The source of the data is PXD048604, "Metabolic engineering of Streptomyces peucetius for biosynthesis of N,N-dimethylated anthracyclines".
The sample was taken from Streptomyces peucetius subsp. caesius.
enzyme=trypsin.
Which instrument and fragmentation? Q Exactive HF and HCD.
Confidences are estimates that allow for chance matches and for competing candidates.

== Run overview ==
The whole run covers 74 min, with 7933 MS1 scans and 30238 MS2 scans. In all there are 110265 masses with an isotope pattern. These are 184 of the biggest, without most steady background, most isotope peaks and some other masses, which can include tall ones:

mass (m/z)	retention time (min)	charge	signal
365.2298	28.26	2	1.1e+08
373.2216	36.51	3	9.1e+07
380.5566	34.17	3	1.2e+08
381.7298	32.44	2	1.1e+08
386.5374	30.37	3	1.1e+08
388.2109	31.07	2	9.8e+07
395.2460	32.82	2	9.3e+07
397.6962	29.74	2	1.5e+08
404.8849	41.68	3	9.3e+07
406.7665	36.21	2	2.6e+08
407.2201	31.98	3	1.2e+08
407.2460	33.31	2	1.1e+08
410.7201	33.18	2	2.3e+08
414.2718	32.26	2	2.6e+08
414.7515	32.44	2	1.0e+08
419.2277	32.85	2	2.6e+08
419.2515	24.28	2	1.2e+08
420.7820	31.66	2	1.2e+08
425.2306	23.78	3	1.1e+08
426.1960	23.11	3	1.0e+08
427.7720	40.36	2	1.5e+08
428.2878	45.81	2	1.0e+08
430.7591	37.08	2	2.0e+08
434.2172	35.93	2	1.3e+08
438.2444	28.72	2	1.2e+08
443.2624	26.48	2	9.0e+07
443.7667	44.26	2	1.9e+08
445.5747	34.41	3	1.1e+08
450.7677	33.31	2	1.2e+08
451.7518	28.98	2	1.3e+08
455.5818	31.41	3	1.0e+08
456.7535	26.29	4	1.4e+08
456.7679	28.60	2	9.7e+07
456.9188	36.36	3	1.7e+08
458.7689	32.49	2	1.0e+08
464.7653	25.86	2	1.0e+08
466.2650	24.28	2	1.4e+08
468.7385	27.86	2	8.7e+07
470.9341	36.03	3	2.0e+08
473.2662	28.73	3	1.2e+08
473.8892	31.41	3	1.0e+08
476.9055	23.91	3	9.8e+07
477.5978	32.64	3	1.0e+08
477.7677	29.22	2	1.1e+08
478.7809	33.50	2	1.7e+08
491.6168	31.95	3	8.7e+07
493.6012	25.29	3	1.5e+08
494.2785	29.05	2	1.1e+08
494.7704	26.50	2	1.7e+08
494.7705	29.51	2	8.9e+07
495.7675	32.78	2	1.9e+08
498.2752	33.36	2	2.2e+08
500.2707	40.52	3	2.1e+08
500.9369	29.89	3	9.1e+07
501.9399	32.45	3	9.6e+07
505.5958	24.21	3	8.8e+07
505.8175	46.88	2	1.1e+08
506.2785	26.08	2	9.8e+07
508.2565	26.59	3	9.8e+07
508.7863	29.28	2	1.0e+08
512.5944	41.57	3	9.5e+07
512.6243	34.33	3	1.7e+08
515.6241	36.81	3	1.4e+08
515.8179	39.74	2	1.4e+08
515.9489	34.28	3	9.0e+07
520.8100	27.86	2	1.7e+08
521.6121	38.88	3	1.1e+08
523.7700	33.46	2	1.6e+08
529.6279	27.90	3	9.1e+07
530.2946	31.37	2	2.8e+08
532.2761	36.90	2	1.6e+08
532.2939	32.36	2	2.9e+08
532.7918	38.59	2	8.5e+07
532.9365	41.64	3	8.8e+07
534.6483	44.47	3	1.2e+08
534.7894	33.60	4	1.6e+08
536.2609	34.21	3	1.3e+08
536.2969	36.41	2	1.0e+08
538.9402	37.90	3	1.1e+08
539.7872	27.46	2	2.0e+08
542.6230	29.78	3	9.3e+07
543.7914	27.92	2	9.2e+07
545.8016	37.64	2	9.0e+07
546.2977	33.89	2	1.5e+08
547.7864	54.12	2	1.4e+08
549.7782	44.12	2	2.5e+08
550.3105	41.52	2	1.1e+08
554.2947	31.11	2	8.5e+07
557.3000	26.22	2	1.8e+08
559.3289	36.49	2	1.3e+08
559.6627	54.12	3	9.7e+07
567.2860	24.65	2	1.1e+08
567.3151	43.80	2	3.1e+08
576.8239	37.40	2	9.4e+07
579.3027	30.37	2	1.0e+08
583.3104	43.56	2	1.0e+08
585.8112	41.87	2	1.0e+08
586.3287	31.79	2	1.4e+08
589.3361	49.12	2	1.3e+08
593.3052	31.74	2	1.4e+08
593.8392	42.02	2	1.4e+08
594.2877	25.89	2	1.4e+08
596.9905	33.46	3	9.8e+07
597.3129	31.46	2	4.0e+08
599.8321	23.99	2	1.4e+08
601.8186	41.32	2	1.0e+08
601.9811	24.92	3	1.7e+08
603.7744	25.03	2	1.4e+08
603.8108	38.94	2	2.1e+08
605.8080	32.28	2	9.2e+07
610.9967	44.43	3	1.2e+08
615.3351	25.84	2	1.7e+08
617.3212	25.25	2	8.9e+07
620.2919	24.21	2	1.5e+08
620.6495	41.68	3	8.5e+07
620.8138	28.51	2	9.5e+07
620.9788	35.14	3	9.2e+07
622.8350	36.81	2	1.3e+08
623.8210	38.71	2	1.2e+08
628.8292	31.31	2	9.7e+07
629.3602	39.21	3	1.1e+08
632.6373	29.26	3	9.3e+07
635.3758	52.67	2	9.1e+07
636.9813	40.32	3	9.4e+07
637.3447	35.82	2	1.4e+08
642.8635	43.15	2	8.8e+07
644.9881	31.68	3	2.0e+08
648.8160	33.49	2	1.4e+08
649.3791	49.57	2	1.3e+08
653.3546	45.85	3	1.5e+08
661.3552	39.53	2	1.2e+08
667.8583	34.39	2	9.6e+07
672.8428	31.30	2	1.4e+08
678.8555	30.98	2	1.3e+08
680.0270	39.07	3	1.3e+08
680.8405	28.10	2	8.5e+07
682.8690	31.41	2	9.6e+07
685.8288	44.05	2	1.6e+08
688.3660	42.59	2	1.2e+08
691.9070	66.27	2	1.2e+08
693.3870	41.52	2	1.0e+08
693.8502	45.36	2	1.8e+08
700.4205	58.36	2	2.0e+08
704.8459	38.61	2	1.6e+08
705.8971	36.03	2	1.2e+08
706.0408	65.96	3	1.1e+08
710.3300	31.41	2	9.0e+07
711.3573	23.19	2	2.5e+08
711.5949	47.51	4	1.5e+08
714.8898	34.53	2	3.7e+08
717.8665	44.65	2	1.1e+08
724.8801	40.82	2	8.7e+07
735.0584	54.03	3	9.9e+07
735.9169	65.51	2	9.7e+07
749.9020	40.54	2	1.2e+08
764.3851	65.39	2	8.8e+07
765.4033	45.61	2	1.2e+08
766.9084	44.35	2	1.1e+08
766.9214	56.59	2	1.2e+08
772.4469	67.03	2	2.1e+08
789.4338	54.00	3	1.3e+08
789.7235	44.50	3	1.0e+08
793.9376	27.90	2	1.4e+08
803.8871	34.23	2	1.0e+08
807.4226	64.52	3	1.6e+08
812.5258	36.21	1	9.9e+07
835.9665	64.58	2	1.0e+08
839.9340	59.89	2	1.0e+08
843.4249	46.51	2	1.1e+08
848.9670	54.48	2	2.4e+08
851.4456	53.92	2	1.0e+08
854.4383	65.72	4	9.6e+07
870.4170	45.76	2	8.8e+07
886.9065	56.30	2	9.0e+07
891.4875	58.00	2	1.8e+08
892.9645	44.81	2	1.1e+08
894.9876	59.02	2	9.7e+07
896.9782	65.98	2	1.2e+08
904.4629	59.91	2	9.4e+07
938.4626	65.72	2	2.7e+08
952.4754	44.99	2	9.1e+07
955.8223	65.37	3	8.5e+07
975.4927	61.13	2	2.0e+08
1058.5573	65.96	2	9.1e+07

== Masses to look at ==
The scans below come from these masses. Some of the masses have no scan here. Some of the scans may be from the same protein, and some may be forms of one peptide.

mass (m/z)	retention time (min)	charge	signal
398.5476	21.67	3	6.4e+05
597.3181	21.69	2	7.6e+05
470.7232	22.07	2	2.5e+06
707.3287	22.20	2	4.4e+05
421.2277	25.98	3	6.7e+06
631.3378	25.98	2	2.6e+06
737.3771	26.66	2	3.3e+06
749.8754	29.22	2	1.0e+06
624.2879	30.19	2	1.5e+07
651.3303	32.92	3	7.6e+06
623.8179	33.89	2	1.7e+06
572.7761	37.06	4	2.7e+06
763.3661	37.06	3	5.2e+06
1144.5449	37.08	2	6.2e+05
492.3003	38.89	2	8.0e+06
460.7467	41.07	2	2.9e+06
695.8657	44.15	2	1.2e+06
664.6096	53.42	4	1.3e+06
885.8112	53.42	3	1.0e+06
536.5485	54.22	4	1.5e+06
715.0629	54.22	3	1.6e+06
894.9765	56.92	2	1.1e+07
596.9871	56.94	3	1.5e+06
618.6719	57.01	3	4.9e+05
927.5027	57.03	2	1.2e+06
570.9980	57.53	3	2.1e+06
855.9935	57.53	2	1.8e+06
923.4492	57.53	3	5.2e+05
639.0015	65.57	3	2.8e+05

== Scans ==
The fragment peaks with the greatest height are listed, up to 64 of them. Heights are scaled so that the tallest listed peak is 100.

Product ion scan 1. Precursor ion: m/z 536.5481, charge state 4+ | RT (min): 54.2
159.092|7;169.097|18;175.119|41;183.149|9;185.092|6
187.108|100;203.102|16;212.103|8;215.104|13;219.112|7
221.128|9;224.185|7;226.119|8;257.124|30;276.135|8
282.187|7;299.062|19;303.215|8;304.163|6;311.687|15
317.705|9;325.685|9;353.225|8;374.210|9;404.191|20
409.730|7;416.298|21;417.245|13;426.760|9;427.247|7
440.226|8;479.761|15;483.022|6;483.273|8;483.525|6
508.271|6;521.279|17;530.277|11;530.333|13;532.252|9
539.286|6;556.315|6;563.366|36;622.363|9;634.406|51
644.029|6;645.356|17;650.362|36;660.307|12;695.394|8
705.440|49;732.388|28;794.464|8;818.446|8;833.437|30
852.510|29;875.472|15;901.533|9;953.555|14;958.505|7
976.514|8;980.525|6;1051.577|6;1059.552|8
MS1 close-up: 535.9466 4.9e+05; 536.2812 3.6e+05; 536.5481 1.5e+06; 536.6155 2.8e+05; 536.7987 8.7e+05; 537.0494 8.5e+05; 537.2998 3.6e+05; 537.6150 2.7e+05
Assigned peaks: 175.12 [y1 +R], 303.22 [y2 +K], 416.30 [y3 +L], 563.37 [y4 +F], 282.19 [y4(2+)], 634.41 [y5 +A], 317.71 [y5(2+)], 705.44 [y6 +A], 353.23 [y6(2+)], 852.51 [y7 +F], 426.76 [y7(2+)], 953.56 [y8 +T], 556.32 [y10(2+) +GT], 427.25 [y12(3+) +PA], 483.02 [y18(4+)], 215.10 [b2 +DV], 508.27 [b10-17(2+)], 976.51 [b19-17(2+)], 187.11 [a2], 169.10 [int. PA], 185.09 [int. TT-18], 203.10 [int. TT], 219.11 [int. FA], 226.12 [int. PAG], 440.23 [int. PADR], 650.36 [int. PADRPL], 483.27 [y18(4+) 13C], 483.53 [y18(4+) 13C2]
Best match: DVPADRPLPAGTTFAAFLKR
Certainty: very high, 99%

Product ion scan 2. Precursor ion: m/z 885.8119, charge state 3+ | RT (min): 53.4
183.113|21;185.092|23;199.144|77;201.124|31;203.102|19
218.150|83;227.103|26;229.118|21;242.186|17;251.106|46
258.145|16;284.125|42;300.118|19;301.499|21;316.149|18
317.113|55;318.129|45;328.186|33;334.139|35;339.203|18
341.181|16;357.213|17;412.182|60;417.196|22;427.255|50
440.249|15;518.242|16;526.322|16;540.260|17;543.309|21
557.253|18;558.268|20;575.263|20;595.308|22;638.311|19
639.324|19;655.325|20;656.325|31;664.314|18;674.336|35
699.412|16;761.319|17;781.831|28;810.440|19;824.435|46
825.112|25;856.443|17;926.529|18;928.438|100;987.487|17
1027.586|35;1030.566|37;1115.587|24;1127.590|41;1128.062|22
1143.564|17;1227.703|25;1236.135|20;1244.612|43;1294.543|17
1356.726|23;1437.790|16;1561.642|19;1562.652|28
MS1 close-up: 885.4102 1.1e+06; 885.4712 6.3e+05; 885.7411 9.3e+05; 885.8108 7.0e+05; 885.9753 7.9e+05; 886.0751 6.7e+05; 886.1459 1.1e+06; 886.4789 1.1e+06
Assigned peaks: 218.15 [y2 +AK], 543.31 [y5 +PLD], 699.41 [y6 +R], 926.53 [y8 +NI], 1027.59 [y9 +T], 1227.70 [y11 +TV], 1356.73 [y12 +E], 1030.57 [y18(2+)], 1236.14 [y22(2+)], 824.44 [y22(3+)], 339.20 [b4], 201.12 [y2-17], 316.15 [y3-17], 856.44 [b16-18(2+)], 284.13 [int. PGE], 412.18 [int. PGEQ]
Best match: ALPGEQPHDLLQETVTNIRPLDAK
Certainty: high, 90%
Source protein: Nicotinate-nucleotide--dimethylbenzimidazole phosphoribosyltransferase (cobT, A0ABY6I4E2)
Looks chimeric with: VVLDVTSKPPGTIEWE (2+), giving 199.14 [b2], 334.14 [y2], 427.26 [b4], 526.32 [b5], 928.44 [y8], 1143.56 [y10], 1244.61 [y11]

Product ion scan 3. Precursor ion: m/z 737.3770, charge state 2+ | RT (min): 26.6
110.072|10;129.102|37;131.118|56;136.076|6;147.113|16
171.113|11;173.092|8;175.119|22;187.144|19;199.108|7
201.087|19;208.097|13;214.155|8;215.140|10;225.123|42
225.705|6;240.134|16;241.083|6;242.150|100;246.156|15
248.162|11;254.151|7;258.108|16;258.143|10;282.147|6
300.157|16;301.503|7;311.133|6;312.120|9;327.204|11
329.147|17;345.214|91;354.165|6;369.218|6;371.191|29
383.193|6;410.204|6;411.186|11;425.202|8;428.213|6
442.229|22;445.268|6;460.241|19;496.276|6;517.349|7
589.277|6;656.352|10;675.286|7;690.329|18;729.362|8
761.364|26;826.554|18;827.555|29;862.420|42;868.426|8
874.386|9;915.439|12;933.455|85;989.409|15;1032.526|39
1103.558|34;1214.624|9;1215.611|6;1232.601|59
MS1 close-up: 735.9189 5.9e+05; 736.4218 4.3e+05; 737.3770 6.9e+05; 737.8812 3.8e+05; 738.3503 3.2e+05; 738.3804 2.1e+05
Assigned peaks: 147.11 [y1 +K], 248.16 [y2 +T], 345.21 [y3 +P], 460.24 [y4 +D], 589.28 [y5 +E], 690.33 [y6 +T], 761.36 [y7 +A], 862.42 [y8 +T], 933.46 [y9 +A], 1032.53 [y10 +V], 1103.56 [y11 +A], 1232.60 [y12 +E], 242.15 [b2 +LQ], 371.19 [b3 +E], 442.23 [b4 +A], 129.10 [y1-18], 327.20 [y3-18], 915.44 [y9-18], 225.12 [b2-17], 354.17 [b3-17], 425.20 [b4-17], 214.16 [a2], 171.11 [int. AV], 173.09 [int. AT], 199.11 [int. PT], 201.09 [int. EA], 258.11 [int. QE], 282.15 [int. EAV-18], 300.16 [int. EAV], 311.13 [int. QEA-18], 329.15 [int. QEA], 428.21 [int. QEAV]
Best match: LQEAVATATEDPTK
Certainty: very high, 99%

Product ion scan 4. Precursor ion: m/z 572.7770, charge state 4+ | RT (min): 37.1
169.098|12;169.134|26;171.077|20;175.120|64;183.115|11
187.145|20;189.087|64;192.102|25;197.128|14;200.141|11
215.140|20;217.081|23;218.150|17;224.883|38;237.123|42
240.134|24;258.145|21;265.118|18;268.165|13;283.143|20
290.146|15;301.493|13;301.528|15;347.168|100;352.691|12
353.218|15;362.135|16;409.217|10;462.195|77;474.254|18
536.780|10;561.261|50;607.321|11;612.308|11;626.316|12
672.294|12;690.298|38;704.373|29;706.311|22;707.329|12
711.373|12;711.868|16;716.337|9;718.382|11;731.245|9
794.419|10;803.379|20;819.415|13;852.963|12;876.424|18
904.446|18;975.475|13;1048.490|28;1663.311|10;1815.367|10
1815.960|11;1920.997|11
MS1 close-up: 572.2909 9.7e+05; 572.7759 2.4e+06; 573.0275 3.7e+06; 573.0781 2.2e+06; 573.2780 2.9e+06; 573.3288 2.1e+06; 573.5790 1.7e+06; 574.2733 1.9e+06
Assigned peaks: 175.12 [y1 +R], 290.15 [y2 +D], 347.17 [y3 +G], 462.20 [y4 +D], 561.26 [y5 +V], 690.30 [y6 +E], 803.38 [y7 +I], 904.45 [y8 +T], 1048.49 [y10 +GS], 217.08 [b2 +DT], 672.29 [y6-18], 362.14 [b3-18], 189.09 [a2], 187.15 [int. TL-28], 197.13 [int. TL-18], 215.14 [int. TL], 237.12 [int. TY-28], 265.12 [int. TY], 409.22 [int. GTLH]
Best match: DTYTGTLHTLHGSTIEVDGDR
Certainty: very high, 99%

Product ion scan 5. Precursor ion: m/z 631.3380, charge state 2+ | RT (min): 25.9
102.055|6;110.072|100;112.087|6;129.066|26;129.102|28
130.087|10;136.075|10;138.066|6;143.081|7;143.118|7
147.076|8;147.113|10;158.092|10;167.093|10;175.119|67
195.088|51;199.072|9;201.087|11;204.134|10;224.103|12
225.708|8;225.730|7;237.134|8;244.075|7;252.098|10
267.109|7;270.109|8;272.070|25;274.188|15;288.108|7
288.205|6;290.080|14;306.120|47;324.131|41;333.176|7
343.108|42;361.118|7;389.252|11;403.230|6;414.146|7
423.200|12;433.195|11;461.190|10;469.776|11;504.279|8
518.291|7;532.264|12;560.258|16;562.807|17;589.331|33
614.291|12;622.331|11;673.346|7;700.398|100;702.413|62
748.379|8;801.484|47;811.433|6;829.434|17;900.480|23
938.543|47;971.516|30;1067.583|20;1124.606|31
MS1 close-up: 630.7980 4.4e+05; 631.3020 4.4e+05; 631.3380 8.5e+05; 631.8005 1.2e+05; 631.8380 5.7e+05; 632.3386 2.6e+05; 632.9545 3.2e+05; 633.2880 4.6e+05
Assigned peaks: 175.12 [y1 +R], 288.21 [y2 +L], 389.25 [y3 +T], 518.29 [y4 +E], 589.33 [y5 +A], 702.41 [y6 +L], 801.48 [y7 +V], 938.54 [y8 +H], 469.78 [y8(2+)], 1067.58 [y9 +E], 1124.61 [y10 +G], 562.81 [y10(2+)], 195.09 [b2 +HG], 324.13 [b3 +E], 461.19 [b4 +H], 560.26 [b5 +V], 673.35 [b6 +L], 158.09 [y1-17], 306.12 [b3-18], 167.09 [a2], 433.20 [a4], 532.26 [a5], 622.33 [parent-18(2+)], 201.09 [int. AE], 237.13 [int. HV], 267.11 [int. EH], 423.20 [int. GEHV], 102.06 [immonium E], 110.07 [immonium H], 112.09 [immonium R-17]
Best match: HGEHVLAETLR
Certainty: very high, 99%
Source protein: SDR family oxidoreductase (OGH68_20920, A0ABY6ICU7)

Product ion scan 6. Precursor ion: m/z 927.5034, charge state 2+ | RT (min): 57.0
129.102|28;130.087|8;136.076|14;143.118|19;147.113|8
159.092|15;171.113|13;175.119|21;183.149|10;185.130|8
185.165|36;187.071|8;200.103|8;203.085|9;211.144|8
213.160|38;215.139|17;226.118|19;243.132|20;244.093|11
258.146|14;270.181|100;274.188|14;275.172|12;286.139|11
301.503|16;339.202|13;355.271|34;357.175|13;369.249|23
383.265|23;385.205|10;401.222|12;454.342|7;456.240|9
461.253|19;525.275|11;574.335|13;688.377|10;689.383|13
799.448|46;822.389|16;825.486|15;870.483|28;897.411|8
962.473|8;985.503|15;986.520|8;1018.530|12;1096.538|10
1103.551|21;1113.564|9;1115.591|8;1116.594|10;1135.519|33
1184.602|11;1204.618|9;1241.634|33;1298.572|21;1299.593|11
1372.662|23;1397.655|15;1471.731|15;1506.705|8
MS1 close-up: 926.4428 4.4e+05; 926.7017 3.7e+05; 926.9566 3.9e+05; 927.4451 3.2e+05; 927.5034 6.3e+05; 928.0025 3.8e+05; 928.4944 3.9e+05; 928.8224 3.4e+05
Assigned peaks: 147.11 [y1 +K], 275.17 [y2 +Q], 461.25 [y3 +W], 574.34 [y4 +L], 799.45 [y6 +PQ], 870.48 [y7 +A], 985.50 [y8 +D], 1113.56 [y9 +Q], 1184.60 [y10 +A], 1241.63 [y11 +G], 1372.66 [y12 +M], 1471.73 [y13 +V], 213.16 [b2 +IV], 270.18 [b3 +G], 383.27 [b4 +I], 129.10 [y1-18], 130.09 [y1-17], 258.15 [y2-17], 1096.54 [y9-17], 185.17 [a2], 355.27 [a4], 143.12 [int. GI-28], 171.11 [int. GI], 187.07 [int. DA], 200.10 [int. AQ], 226.12 [int. PQ], 244.09 [int. QD], 339.20 [int. PQL], 369.25 [int. VGIV], 401.22 [int. GIVM], 159.09 [immonium W]
Best match: IVGIVMGAQDAPQLWQK
Certainty: very high, 99%

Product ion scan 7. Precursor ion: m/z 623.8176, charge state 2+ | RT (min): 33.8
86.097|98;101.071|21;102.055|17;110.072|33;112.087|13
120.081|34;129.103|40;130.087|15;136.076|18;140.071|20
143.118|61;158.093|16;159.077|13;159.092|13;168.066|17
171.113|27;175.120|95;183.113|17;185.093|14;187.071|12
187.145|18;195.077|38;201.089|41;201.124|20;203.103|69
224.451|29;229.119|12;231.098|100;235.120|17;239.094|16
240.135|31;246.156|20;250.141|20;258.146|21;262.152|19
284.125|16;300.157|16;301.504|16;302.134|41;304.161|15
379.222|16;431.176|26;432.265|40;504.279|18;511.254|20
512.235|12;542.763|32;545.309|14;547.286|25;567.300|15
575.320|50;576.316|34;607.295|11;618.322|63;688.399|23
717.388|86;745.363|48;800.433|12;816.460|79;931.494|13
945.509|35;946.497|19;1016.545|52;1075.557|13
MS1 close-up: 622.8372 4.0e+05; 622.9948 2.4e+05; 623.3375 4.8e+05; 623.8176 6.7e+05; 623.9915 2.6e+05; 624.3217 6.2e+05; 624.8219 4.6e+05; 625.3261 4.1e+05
Assigned peaks: 175.12 [y1 +R], 262.15 [y2 +S], 432.27 [y4 +AV], 547.29 [y5 +D], 618.32 [y6 +A], 717.39 [y7 +V], 816.46 [y8 +V], 945.51 [y9 +E], 1016.55 [y10 +A], 231.10 [b2 +TE], 302.13 [b3 +A], 431.18 [b4 +E], 158.09 [y1-17], 284.13 [b3-18], 512.24 [b5-18], 203.10 [a2], 143.12 [int. VA-28], 159.08 [int. AD-28], 171.11 [int. VA], 187.07 [int. AD], 201.09 [int. EA], 201.12 [int. EV-28], 229.12 [int. EV], 240.14 [int. AVS-18], 258.15 [int. AVS], 300.16 [int. AEV], 102.06 [immonium E], 112.09 [immonium R-17]
Best match: TEAEVVADAVSR
Certainty: very high, 99%

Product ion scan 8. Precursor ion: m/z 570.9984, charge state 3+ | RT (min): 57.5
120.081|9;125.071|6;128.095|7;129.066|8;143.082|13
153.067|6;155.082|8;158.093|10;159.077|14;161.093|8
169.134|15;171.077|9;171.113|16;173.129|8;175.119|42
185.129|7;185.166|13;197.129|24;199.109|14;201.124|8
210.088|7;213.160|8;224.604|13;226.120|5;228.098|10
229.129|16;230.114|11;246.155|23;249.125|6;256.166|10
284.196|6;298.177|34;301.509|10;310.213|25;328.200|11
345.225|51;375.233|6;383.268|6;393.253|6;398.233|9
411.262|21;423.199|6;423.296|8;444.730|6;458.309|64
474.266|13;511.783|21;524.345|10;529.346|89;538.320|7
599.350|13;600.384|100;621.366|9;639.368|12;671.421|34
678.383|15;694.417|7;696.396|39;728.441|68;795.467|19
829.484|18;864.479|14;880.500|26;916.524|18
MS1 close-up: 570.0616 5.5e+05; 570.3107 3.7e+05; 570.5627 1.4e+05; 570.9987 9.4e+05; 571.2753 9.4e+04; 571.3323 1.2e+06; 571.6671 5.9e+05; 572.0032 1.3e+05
Assigned peaks: 175.12 [y1 +R], 246.16 [y2 +A], 345.23 [y3 +V], 458.31 [y4 +L], 529.35 [y5 +A], 600.38 [y6 +A], 671.42 [y7 +A], 728.44 [y8 +G], 829.48 [y9 +T], 916.52 [y10 +S], 199.11 [b2 +TP], 298.18 [b3 +V], 411.26 [b4 +I], 524.35 [b5 +L], 639.37 [b6 +D], 696.40 [b7 +G], 795.47 [b8 +V], 158.09 [y1-17], 229.13 [y2-17], 328.20 [y3-17], 393.25 [b4-18], 621.37 [b6-18], 678.38 [b7-18], 864.48 [b9-18], 171.11 [a2], 383.27 [a4], 129.07 [int. GA], 143.08 [int. AA], 159.08 [int. TG], 169.13 [int. PV-28], 185.13 [int. AL], 185.17 [int. VI-28], 197.13 [int. PV], 213.16 [int. VI], 230.11 [int. TGA], 256.17 [int. AAL], 284.20 [int. ALV], 310.21 [int. PVI], 423.30 [int. PVIL], 538.32 [int. PVILD]
Best match: TPVILDGVSTGAAALVAR
Certainty: very high, 99%
Source protein: Nicotinate-nucleotide--dimethylbenzimidazole phosphoribosyltransferase (cobT, A0ABY6I4E2)

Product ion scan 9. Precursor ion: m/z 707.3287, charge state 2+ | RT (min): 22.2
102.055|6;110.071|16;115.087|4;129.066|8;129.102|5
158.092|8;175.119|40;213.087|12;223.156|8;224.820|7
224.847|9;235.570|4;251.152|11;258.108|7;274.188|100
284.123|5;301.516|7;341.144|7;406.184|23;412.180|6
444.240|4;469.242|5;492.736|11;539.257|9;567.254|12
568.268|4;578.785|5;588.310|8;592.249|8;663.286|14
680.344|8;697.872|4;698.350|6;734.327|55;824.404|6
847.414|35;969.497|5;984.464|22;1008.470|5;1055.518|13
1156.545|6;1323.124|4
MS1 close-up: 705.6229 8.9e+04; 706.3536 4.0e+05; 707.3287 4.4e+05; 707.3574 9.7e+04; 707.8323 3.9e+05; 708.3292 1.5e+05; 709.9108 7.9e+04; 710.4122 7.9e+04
Assigned peaks: 175.12 [y1 +R], 406.18 [y3 +AC[Carbamidomethyl]], 592.25 [y5 +AD], 663.29 [y6 +A], 734.33 [y7 +A], 847.41 [y8 +L], 984.46 [y9 +H], 492.74 [y9(2+)], 1055.52 [y10 +A], 1156.55 [y11 +T], 578.79 [y11(2+)], 129.07 [b2 +GA], 258.11 [b3 +E], 567.25 [b6 +TAH], 680.34 [b7 +L], 1008.47 [b11], 158.09 [y1-17], 341.14 [b4-18], 412.18 [b5-18], 539.26 [a6], 223.16 [int. HL-28], 251.15 [int. HL], 102.06 [immonium E], 110.07 [immonium H]
Best match: GAETAHLAAADAC[Carbamidomethyl]R
Certainty: high, 90%

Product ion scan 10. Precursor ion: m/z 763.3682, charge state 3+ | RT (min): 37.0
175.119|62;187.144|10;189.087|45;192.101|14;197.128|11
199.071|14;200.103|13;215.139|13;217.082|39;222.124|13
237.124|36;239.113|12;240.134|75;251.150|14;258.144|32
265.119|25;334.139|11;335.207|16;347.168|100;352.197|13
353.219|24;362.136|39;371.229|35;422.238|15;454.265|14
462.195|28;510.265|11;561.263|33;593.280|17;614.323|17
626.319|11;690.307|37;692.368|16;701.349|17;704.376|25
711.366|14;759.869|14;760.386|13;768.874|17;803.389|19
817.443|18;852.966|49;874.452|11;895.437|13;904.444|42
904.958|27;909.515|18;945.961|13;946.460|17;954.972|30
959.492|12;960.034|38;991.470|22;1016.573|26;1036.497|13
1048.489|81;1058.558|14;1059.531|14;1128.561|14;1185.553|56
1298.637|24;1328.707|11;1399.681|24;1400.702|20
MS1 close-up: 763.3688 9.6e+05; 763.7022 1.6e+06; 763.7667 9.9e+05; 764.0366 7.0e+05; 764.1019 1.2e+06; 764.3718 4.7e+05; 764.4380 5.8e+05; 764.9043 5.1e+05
Same neutral mass as scan 4, at another charge and at about the same time. Recurring here: scan 4's y1, y3, y4, y5, y6, y7, y8 and y10.
Assigned peaks: 175.12 [y1 +R], 347.17 [y3 +GD], 462.20 [y4 +D], 561.26 [y5 +V], 690.31 [y6 +E], 803.39 [y7 +I], 904.44 [y8 +T], 991.47 [y9 +S], 1048.49 [y10 +G], 1185.55 [y11 +H], 593.28 [y11(2+)], 1298.64 [y12 +L], 1399.68 [y13 +T], 768.87 [y14(2+) +H], 954.97 [y18(2+)], 1036.50 [y19(2+) +Y], 217.08 [b2 +DT], 759.87 [y14-18(2+)], 895.44 [y17-18(2+)], 945.96 [y18-18(2+)], 946.46 [y18-17(2+)], 199.07 [b2-18], 362.14 [b3-18], 189.09 [a2], 187.14 [int. TL-28], 197.13 [int. TL-18], 215.14 [int. TL], 237.12 [int. TY-28], 239.11 [int. HT], 251.15 [int. LH], 265.12 [int. TY], 352.20 [int. TLH]
Best match: DTYTGTLHTLHGSTIEVDGDR
Certainty: very high, 99%

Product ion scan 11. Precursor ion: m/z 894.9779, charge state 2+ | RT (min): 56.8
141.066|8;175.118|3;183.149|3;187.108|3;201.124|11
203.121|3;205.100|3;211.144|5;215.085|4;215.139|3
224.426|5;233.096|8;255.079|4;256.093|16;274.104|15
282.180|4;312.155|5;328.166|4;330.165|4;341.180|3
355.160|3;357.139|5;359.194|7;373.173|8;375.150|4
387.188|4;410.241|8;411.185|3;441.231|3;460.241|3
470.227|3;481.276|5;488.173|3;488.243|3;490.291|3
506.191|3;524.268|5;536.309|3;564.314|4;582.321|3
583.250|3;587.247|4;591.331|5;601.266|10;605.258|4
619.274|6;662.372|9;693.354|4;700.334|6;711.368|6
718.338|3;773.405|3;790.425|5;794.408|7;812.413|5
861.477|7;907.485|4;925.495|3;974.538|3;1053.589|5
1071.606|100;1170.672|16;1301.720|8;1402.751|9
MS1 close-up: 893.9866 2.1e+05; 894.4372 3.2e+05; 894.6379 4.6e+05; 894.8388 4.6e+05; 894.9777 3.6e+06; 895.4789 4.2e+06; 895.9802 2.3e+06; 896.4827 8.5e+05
Assigned peaks: 490.29 [y4], 591.33 [y5 +T], 662.37 [y6 +A], 790.43 [y7 +Q], 861.48 [y8 +A], 974.54 [y9 +L], 1071.61 [y10 +P], 536.31 [y10(2+)], 1170.67 [y11 +V], 1301.72 [y12 +M], 1402.75 [y13 +T], 274.10 [b3 +GTD], 387.19 [b4 +I], 488.24 [b5 +T], 619.27 [b6 +M], 718.34 [b7 +V], 773.41 [y7-17], 1053.59 [y10-18], 141.07 [b2-18], 256.09 [b3-18], 470.23 [b5-18], 601.27 [b6-18], 700.33 [b7-18], 359.19 [a4], 460.24 [a5], 183.15 [int. PL-28], 205.10 [int. TM-28], 211.14 [int. PL], 215.09 [int. TM-18], 215.14 [int. IT], 233.10 [int. TM], 282.18 [int. PLA], 312.16 [int. TDI-18], 328.17 [int. MVP], 330.17 [int. TDI], 410.24 [int. PLAQ], 481.28 [int. PLAQA], 582.32 [int. PLAQAT]
Best match: GTDITMVPLAQATETLK
Certainty: very high, 99%

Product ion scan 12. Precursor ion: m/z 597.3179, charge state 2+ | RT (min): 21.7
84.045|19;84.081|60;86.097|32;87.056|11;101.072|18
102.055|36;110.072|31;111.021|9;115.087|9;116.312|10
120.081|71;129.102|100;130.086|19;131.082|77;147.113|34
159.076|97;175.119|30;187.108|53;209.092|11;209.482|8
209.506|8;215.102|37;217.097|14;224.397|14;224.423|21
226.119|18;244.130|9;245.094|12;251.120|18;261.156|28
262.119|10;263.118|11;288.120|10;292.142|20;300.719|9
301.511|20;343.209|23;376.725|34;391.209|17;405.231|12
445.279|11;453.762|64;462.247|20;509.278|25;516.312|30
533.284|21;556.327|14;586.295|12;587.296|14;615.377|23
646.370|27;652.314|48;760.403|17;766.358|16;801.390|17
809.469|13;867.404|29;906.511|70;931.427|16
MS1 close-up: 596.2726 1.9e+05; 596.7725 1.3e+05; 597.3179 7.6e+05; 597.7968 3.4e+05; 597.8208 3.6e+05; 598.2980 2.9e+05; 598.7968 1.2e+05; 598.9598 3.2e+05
Assigned peaks: 147.11 [y1 +K], 261.16 [y2 +N], 445.28 [y4 +AL], 516.31 [y5 +A], 615.38 [y6 +V], 376.73 [y7(2+) +H], 809.47 [y8 +G], 405.23 [y8(2+)], 906.51 [y9 +P], 453.76 [y9(2+)], 159.08 [b2 +SA], 288.12 [b3 +E], 129.10 [y1-18], 130.09 [y1-17], 244.13 [y2-17], 509.28 [y10-18(2+)], 131.08 [a2], 292.14 [int. PGH], 391.21 [int. PGHV], 462.25 [int. PGHVA], 533.28 [int. PGHVAA], 84.05 [immonium E-18], 84.08 [immonium K-17], 86.10 [immonium L/I], 87.06 [immonium N], 102.06 [immonium E], 110.07 [immonium H]
Best match: SAEPGHVAALNK
Certainty: very high, 99%
Source protein: Nicotinate-nucleotide--dimethylbenzimidazole phosphoribosyltransferase (cobT, A0ABY6I4E2)

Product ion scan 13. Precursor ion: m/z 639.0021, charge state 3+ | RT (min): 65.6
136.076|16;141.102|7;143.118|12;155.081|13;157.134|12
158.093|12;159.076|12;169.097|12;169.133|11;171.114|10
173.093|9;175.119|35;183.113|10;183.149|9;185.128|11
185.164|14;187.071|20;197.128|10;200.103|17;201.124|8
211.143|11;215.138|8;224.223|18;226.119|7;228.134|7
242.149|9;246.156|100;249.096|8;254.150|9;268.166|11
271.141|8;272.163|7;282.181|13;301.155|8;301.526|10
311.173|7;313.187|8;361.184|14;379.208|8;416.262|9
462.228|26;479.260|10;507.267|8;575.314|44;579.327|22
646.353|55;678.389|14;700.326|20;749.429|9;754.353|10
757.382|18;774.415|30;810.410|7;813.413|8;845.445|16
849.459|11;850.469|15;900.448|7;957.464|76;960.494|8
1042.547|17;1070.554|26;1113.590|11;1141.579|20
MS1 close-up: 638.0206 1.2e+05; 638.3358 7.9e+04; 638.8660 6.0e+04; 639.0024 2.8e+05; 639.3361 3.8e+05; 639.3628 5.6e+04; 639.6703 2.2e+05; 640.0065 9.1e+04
Assigned peaks: 175.12 [y1 +R], 246.16 [y2 +A], 361.18 [y3 +D], 462.23 [y4 +T], 575.31 [y5 +L], 646.35 [y6 +A], 774.42 [y7 +Q], 845.45 [y8 +A], 187.07 [b2 +DA], 700.33 [b6], 813.41 [b7 +L], 900.45 [b8 +S], 957.46 [b9 +G], 1070.55 [b10 +L], 1141.58 [b11 +A], 158.09 [y1-17], 757.38 [y7-17], 159.08 [a2], 272.16 [a3], 1042.55 [a10], 1113.59 [a11], 143.12 [int. GL-28], 157.13 [int. AL-28], 171.11 [int. GL], 183.11 [int. LS-18], 185.13 [int. AL], 197.13 [int. LT-18], 200.10 [int. AQ], 201.12 [int. LS], 215.14 [int. LT], 242.15 [int. GLA], 271.14 [int. AQA], 313.19 [int. LAQ]
Best match: DALRDELSGLAQALTDAR
Certainty: very high, 99%

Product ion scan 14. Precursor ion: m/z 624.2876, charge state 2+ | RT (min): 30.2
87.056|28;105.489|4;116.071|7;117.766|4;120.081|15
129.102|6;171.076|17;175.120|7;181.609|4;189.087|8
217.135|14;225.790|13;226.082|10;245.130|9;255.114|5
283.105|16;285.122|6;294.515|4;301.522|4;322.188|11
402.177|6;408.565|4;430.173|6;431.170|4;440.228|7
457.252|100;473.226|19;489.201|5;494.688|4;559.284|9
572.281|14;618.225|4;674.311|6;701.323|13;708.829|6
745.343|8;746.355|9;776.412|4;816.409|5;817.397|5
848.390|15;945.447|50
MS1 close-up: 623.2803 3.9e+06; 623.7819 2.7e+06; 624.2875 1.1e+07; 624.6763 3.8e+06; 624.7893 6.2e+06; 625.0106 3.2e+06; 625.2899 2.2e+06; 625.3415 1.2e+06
Assigned peaks: 175.12 [y1 +R], 457.25 [y4 +PQG], 572.28 [y5 +D], 701.32 [y6 +E], 848.39 [y7 +F], 945.45 [y8 +P], 473.23 [y8(2+)], 189.09 [b2 +ST], 440.23 [y4-17], 171.08 [b2-18], 285.12 [b3-18], 217.14 [int. PF-28], 245.13 [int. PF], 489.20 [int. PFED], 87.06 [immonium N], 120.08 [immonium F]
Best match: STNPFEDPQGR
Certainty: very high, 99%

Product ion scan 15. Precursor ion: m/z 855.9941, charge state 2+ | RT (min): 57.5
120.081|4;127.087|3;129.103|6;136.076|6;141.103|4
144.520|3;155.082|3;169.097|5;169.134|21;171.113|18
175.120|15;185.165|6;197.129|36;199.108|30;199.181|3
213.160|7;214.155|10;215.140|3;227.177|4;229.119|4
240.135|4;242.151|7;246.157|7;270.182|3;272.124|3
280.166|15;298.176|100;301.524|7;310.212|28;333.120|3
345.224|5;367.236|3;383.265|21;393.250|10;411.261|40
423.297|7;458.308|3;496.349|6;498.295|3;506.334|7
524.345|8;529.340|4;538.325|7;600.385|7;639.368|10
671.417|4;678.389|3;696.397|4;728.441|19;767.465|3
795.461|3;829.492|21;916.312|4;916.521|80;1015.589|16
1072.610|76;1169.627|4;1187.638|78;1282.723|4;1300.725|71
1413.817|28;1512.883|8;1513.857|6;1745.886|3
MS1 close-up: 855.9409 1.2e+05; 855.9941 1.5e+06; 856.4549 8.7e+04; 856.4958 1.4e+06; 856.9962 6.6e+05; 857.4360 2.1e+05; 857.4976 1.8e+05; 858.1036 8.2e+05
The same neutral mass as scan 8, at another charge and at about the same time. Shared peaks include that scan's y3, y4, y5, y6, y7, y8, y9 and y10.
Assigned peaks: 175.12 [y1 +R], 246.16 [y2 +A], 345.22 [y3 +V], 458.31 [y4 +L], 529.34 [y5 +A], 600.39 [y6 +A], 671.42 [y7 +A], 728.44 [y8 +G], 829.49 [y9 +T], 916.52 [y10 +S], 1015.59 [y11 +V], 1072.61 [y12 +G], 1187.64 [y13 +D], 1300.73 [y14 +L], 1413.82 [y15 +I], 1512.88 [y16 +V], 199.11 [b2 +TP], 298.18 [b3 +V], 411.26 [b4 +I], 524.35 [b5 +L], 639.37 [b6 +D], 696.40 [b7 +G], 795.46 [b8 +V], 1169.63 [y13-18], 1282.72 [y14-18], 280.17 [b3-18], 393.25 [b4-18], 506.33 [b5-18], 678.39 [b7-18], 171.11 [a2], 270.18 [a3], 383.27 [a4], 496.35 [a5], 767.47 [a8], 169.13 [int. PV-28], 185.17 [int. VI-28], 197.13 [int. PV], 199.18 [int. IL-28], 213.16 [int. VI], 227.18 [int. IL], 229.12 [int. LD], 272.12 [int. DGV], 310.21 [int. PVI], 423.30 [int. PVIL], 538.33 [int. PVILD]
Best match: TPVILDGVSTGAAALVAR
Certainty: very high, 99%
Source protein: Nicotinate-nucleotide--dimethylbenzimidazole phosphoribosyltransferase (cobT, A0ABY6I4E2)

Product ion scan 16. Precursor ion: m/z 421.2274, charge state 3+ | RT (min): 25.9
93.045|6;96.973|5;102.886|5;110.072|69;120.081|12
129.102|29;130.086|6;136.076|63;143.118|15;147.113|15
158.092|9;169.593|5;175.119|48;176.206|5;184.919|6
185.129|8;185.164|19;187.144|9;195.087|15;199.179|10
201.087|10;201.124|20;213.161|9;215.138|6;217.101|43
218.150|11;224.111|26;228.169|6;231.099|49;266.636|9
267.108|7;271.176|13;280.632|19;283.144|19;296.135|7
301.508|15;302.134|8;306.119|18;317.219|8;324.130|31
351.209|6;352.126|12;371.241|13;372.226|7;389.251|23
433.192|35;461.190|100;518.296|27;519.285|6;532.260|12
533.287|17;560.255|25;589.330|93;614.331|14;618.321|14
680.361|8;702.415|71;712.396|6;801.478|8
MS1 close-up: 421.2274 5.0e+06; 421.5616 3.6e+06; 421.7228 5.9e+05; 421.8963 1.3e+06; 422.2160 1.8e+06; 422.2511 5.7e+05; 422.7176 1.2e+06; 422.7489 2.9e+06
The same neutral mass as scan 5, at another charge and at about the same time. The peaks in common include that scan's b4, b5, y1, y3, y4, y5, y6 and y7.
Assigned peaks: 175.12 [y1 +R], 389.25 [y3 +TL], 518.30 [y4 +E], 589.33 [y5 +A], 702.42 [y6 +L], 801.48 [y7 +V], 195.09 [b2 +HG], 324.13 [b3 +E], 461.19 [b4 +H], 231.10 [b4(2+)], 560.26 [b5 +V], 280.63 [b5(2+)], 158.09 [y1-17], 271.18 [y2-17], 371.24 [y3-18], 372.23 [y3-17], 306.12 [b3-18], 296.14 [a3], 433.19 [a4], 532.26 [a5], 185.13 [int. LA], 185.16 [int. VL-28], 187.14 [int. TL-28], 201.09 [int. AE], 213.16 [int. VL], 215.14 [int. TL], 267.11 [int. EH], 302.13 [int. AET], 110.07 [immonium H]
Best match: HGEHVLAETLR
Certainty: very high, 99%
Source protein: SDR family oxidoreductase (OGH68_20920, A0ABY6ICU7)

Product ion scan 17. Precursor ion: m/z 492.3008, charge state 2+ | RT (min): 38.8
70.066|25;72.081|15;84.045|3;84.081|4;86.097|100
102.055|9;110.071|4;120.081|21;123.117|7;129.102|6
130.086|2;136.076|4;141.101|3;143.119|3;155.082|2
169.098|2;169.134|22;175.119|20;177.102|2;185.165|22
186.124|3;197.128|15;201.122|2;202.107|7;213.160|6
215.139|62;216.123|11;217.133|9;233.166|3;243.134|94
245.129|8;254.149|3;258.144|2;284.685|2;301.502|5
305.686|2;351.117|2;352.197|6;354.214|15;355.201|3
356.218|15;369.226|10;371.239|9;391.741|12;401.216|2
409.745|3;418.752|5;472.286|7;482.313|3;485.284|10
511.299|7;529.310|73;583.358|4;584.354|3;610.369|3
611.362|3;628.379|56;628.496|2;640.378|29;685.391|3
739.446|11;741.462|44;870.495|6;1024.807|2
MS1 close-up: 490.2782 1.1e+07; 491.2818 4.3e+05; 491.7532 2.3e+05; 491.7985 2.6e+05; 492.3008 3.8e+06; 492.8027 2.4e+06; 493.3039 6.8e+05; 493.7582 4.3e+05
Assigned peaks: 175.12 [y1 +R], 371.24 [y3 +PV], 472.29 [y4 +T], 529.31 [y5 +G], 628.38 [y6 +V], 741.46 [y7 +I], 243.13 [b2 +LE], 356.22 [b3 +I], 354.21 [y3-17], 511.30 [y5-18], 610.37 [y6-18], 305.69 [y6-18(2+)], 215.14 [a2], 169.13 [int. PV-28], 185.17 [int. IV-28], 197.13 [int. PV], 213.16 [int. IV], 258.14 [int. VGT], 70.07 [immonium P], 72.08 [immonium V], 84.05 [immonium E-18], 86.10 [immonium L/I], 102.06 [immonium E]
Best match: LEIVGTPVR
Certainty: very high, 99%
Source protein: SDR family oxidoreductase (OGH68_20920, A0ABY6ICU7)
Looks chimeric with: FPVGTIPPR (2+), giving 245.13 [b2], 369.23 [y3], 401.22 [b4], 583.36 [y5], 640.38 [y6], 739.45 [y7]

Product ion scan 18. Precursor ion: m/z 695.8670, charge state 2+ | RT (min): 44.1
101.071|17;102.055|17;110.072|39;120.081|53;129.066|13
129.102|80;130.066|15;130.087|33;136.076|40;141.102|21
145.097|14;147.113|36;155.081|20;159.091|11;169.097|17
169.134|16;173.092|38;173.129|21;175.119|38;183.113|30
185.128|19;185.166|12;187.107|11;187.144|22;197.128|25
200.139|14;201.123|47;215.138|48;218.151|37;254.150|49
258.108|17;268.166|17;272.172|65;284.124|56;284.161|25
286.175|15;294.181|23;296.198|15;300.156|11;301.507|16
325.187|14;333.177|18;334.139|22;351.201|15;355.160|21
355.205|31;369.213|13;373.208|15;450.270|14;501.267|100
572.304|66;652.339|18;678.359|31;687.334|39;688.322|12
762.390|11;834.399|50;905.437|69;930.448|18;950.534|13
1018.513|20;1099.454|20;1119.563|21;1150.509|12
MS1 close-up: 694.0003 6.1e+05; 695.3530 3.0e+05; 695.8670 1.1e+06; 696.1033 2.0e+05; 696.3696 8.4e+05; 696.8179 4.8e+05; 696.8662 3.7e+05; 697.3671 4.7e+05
Assigned peaks: 147.11 [y1 +K], 218.15 [y2 +A], 333.18 [y3 +D], 501.27 [y5 +PA], 572.30 [y6 +A], 687.33 [y7 +D], 834.40 [y8 +F], 905.44 [y9 +A], 1018.51 [y10 +L], 1119.56 [y11 +T], 173.09 [b2 +AT], 373.21 [b4 +VT], 129.10 [y1-18], 130.09 [y1-17], 200.14 [y2-18], 201.12 [y2-17], 155.08 [b2-18], 254.15 [b3-18], 145.10 [a2], 141.10 [int. AP-28], 169.10 [int. AP], 185.13 [int. LA], 187.14 [int. TL-28], 197.13 [int. TL-18], 215.14 [int. TL], 258.11 [int. ADA], 268.17 [int. TLA-18], 284.12 [int. DAP], 286.18 [int. TLA], 334.14 [int. AFD], 355.16 [int. DAPA], 120.08 [immonium F]
Best match: ATVTLAFDAPADAK
Certainty: very high, 99%

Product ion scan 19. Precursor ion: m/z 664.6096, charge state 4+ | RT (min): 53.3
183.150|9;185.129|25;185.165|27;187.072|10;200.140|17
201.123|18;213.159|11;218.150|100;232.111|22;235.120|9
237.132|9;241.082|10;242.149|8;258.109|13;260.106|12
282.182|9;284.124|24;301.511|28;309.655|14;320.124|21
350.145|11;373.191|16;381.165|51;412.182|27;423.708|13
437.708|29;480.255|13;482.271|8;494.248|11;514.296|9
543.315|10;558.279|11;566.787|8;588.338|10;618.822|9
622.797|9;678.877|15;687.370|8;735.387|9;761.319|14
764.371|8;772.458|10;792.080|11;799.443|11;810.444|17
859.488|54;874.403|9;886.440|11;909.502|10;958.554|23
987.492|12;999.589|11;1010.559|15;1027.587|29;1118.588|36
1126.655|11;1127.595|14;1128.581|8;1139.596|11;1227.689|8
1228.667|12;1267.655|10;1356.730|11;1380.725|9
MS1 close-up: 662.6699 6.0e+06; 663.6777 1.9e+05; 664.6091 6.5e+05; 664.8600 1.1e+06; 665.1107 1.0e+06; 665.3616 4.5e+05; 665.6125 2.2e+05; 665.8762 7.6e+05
The same neutral mass as scan 2, in a different charge state and at about the same time. The peaks in common include that scan's y2, y5, y9, y11 and y12.
Assigned peaks: 218.15 [y2 +AK], 543.32 [y5 +PLD], 1027.59 [y9], 514.30 [y9(2+)], 1126.66 [y10 +V], 1227.69 [y11 +T], 1356.73 [y12 +E], 678.88 [y12(2+)], 799.44 [y14(2+) +LQ], 687.37 [y18(3+)], 792.08 [y21(3+) +GEQ], 185.13 [b2 +AL], 282.18 [b3 +P], 200.14 [y2-18], 201.12 [y2-17], 909.50 [y8-17], 1010.56 [y9-17], 284.12 [int. PGE], 350.15 [int. PHD], 412.18 [int. PGEQ], 482.27 [int. RPLD]
Best match: ALPGEQPHDLLQETVTNIRPLDAK
Certainty: high, 90%
Source protein: Nicotinate-nucleotide--dimethylbenzimidazole phosphoribosyltransferase (cobT, A0ABY6I4E2)

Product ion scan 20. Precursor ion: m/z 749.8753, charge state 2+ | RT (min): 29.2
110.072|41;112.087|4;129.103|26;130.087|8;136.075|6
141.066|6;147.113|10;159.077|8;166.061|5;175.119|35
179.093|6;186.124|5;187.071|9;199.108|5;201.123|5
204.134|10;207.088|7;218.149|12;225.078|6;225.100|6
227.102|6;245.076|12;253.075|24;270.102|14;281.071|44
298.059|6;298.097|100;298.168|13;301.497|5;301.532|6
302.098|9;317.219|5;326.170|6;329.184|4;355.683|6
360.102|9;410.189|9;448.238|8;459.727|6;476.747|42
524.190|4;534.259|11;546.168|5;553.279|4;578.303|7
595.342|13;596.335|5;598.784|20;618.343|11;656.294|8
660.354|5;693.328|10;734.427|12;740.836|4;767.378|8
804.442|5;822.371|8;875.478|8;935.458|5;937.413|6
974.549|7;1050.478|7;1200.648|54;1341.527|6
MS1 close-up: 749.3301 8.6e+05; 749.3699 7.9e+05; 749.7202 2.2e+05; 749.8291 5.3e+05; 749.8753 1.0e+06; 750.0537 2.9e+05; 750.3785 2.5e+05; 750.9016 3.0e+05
Assigned peaks: no ion series assigned
Best match: no peptide assigned

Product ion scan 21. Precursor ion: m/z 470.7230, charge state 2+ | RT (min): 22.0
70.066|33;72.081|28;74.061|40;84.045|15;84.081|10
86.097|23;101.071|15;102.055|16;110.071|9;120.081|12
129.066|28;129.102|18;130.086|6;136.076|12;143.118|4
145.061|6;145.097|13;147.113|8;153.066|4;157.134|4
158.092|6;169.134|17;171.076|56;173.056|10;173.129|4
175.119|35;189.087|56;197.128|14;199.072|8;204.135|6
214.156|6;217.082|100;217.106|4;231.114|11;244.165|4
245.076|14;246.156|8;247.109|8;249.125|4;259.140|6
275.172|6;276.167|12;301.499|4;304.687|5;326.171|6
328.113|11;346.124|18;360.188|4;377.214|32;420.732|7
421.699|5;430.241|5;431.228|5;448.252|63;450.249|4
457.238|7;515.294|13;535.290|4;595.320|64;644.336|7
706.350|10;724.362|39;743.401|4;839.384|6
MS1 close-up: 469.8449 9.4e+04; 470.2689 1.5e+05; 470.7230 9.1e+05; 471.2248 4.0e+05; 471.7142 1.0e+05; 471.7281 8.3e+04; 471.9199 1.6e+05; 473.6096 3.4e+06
Assigned peaks: 175.12 [y1 +R], 276.17 [y2 +T], 377.21 [y3 +T], 448.25 [y4 +A], 595.32 [y5 +F], 724.36 [y6 +E], 839.38 [y7 +D], 217.08 [b2 +TD], 346.12 [b3 +E], 158.09 [y1-17], 259.14 [y2-17], 360.19 [y3-17], 430.24 [y4-18], 431.23 [y4-17], 706.35 [y6-18], 199.07 [b2-18], 328.11 [b3-18], 74.06 [a1], 189.09 [a2], 245.08 [int. DE], 84.05 [immonium E-18], 102.06 [immonium E], 120.08 [immonium F]
Best match: TDEFATTR
Certainty: very high, 99%
Source protein: SDR family oxidoreductase (OGH68_20920, A0ABY6ICU7)

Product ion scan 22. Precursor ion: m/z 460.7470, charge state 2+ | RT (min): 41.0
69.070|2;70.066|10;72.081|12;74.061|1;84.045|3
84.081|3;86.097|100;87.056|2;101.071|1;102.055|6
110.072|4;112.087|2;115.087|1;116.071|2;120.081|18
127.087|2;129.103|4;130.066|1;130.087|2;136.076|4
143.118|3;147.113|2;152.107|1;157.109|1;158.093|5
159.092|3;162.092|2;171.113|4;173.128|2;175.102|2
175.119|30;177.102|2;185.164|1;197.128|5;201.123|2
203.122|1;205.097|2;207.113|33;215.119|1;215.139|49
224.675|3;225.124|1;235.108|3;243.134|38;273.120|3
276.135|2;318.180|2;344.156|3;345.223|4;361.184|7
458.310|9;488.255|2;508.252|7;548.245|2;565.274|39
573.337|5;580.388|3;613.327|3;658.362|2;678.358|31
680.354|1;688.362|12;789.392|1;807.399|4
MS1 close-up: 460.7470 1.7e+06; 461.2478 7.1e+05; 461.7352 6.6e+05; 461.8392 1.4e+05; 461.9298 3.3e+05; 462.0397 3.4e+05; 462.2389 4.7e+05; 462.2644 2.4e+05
Assigned peaks: 175.12 [y1 +R], 361.18 [y3 +AD], 508.25 [y4 +F], 565.27 [y5 +G], 678.36 [y6 +I], 807.40 [y7 +E], 243.13 [b2 +LE], 157.11 [y1-18], 158.09 [y1-17], 273.12 [y2-17], 344.16 [y3-17], 548.25 [y5-17], 789.39 [y7-18], 225.12 [b2-18], 215.14 [a2], 143.12 [int. IG-28], 171.11 [int. IG], 177.10 [int. GF-28], 205.10 [int. GF], 276.14 [int. GFA], 318.18 [int. IGF], 84.05 [immonium E-18], 86.10 [immonium L/I], 102.06 [immonium E], 112.09 [immonium R-17], 120.08 [immonium F]
Best match: LEIGFADR
Certainty: very high, 99%
Looks chimeric with: SFDDLGIR (2+), giving 235.11 [b2], 345.22 [y3], 458.31 [y4], 573.34 [y5], 688.36 [y6]

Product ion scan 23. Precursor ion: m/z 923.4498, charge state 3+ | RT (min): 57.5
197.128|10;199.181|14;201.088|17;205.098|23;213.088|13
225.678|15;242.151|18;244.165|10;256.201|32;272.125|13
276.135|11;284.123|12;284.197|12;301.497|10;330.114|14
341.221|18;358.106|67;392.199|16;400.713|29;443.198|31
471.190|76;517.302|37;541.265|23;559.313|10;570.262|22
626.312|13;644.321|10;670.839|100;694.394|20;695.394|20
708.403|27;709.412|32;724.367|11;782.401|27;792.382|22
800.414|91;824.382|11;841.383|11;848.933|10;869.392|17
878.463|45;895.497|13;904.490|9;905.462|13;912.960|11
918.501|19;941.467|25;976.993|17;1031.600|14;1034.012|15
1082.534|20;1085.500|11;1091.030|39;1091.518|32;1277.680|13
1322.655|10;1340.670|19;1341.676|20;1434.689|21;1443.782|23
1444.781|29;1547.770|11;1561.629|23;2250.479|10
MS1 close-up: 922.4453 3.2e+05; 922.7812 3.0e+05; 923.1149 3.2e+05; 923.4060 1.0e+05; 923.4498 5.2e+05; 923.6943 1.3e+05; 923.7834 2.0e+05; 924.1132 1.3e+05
Assigned peaks: 517.30 [y3 +WRR], 800.41 [y6 +PAD], 400.71 [y6(2+)], 1340.67 [y12], 670.84 [y12(2+)], 792.38 [y15(2+) +GAD], 848.93 [y16(2+) +L], 912.96 [y18(2+) +GA], 941.47 [y19(2+) +G], 976.99 [y20(2+) +A], 1034.01 [y21(2+) +N], 1091.03 [y22(2+) +N], 782.40 [y6-18], 392.20 [y6-17(2+)], 1322.66 [y12-18], 869.39 [b8-17], 242.15 [int. GAL], 284.12 [int. ADP], 541.27 [int. PVATGD], 1341.68 [y12 13C]
Best match: C[Carbamidomethyl]DVLVNNAGGALGADPVATGDPADWRR as its M+1 isotope
Certainty: high, 90%
Source protein: SDR family oxidoreductase (OGH68_20920, A0ABY6ICU7)

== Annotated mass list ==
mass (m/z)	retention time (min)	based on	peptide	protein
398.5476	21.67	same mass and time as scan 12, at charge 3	SAEPGHVAALNK	cobT
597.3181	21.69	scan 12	SAEPGHVAALNK	cobT
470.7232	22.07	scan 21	TDEFATTR	SDR family oxidoreductase (A0ABY6ICU7)
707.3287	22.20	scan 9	GAETAHLAAADAC[Carbamidomethyl]R	-
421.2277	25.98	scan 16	HGEHVLAETLR	SDR family oxidoreductase (A0ABY6ICU7)
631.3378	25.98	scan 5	HGEHVLAETLR	SDR family oxidoreductase (A0ABY6ICU7)
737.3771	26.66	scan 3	LQEAVATATEDPTK	-
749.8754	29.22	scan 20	unknown	-
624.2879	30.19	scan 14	STNPFEDPQGR	-
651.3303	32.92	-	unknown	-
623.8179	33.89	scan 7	TEAEVVADAVSR	-
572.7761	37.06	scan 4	DTYTGTLHTLHGSTIEVDGDR	-
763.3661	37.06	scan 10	DTYTGTLHTLHGSTIEVDGDR	-
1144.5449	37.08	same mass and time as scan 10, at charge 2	DTYTGTLHTLHGSTIEVDGDR	-
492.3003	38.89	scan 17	LEIVGTPVR	SDR family oxidoreductase (A0ABY6ICU7)
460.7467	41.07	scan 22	LEIGFADR	-
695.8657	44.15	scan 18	ATVTLAFDAPADAK	-
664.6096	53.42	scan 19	ALPGEQPHDLLQETVTNIRPLDAK	cobT
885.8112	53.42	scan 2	ALPGEQPHDLLQETVTNIRPLDAK	cobT
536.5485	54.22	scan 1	DVPADRPLPAGTTFAAFLKR	-
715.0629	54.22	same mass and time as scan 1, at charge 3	DVPADRPLPAGTTFAAFLKR	-
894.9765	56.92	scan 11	GTDITMVPLAQATETLK	-
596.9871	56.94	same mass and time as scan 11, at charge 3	GTDITMVPLAQATETLK	-
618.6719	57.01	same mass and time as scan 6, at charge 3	IVGIVMGAQDAPQLWQK	-
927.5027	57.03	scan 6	IVGIVMGAQDAPQLWQK	-
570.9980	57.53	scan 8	TPVILDGVSTGAAALVAR	cobT
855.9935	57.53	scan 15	TPVILDGVSTGAAALVAR	cobT
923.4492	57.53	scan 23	C[Carbamidomethyl]DVLVNNAGGALGADPVATGDPADWRR as its M+1 isotope	SDR family oxidoreductase (A0ABY6ICU7)
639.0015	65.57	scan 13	DALRDELSGLAQALTDAR	-

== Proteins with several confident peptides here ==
- Scans 2, 8, 12, 15 and 19: 3 peptides of Nicotinate-nucleotide--dimethylbenzimidazole phosphoribosyltransferase (cobT, A0ABY6I4E2). These scans cover residues 934-957, 1200-1217 and 1233-1244 of its 1291 residues.
- Scans 5, 16, 17, 21 and 23: 4 peptides of SDR family oxidoreductase (OGH68_20920, A0ABY6ICU7). These scans cover residues 80-106, 157-176 and 187-194 of its 254 residues.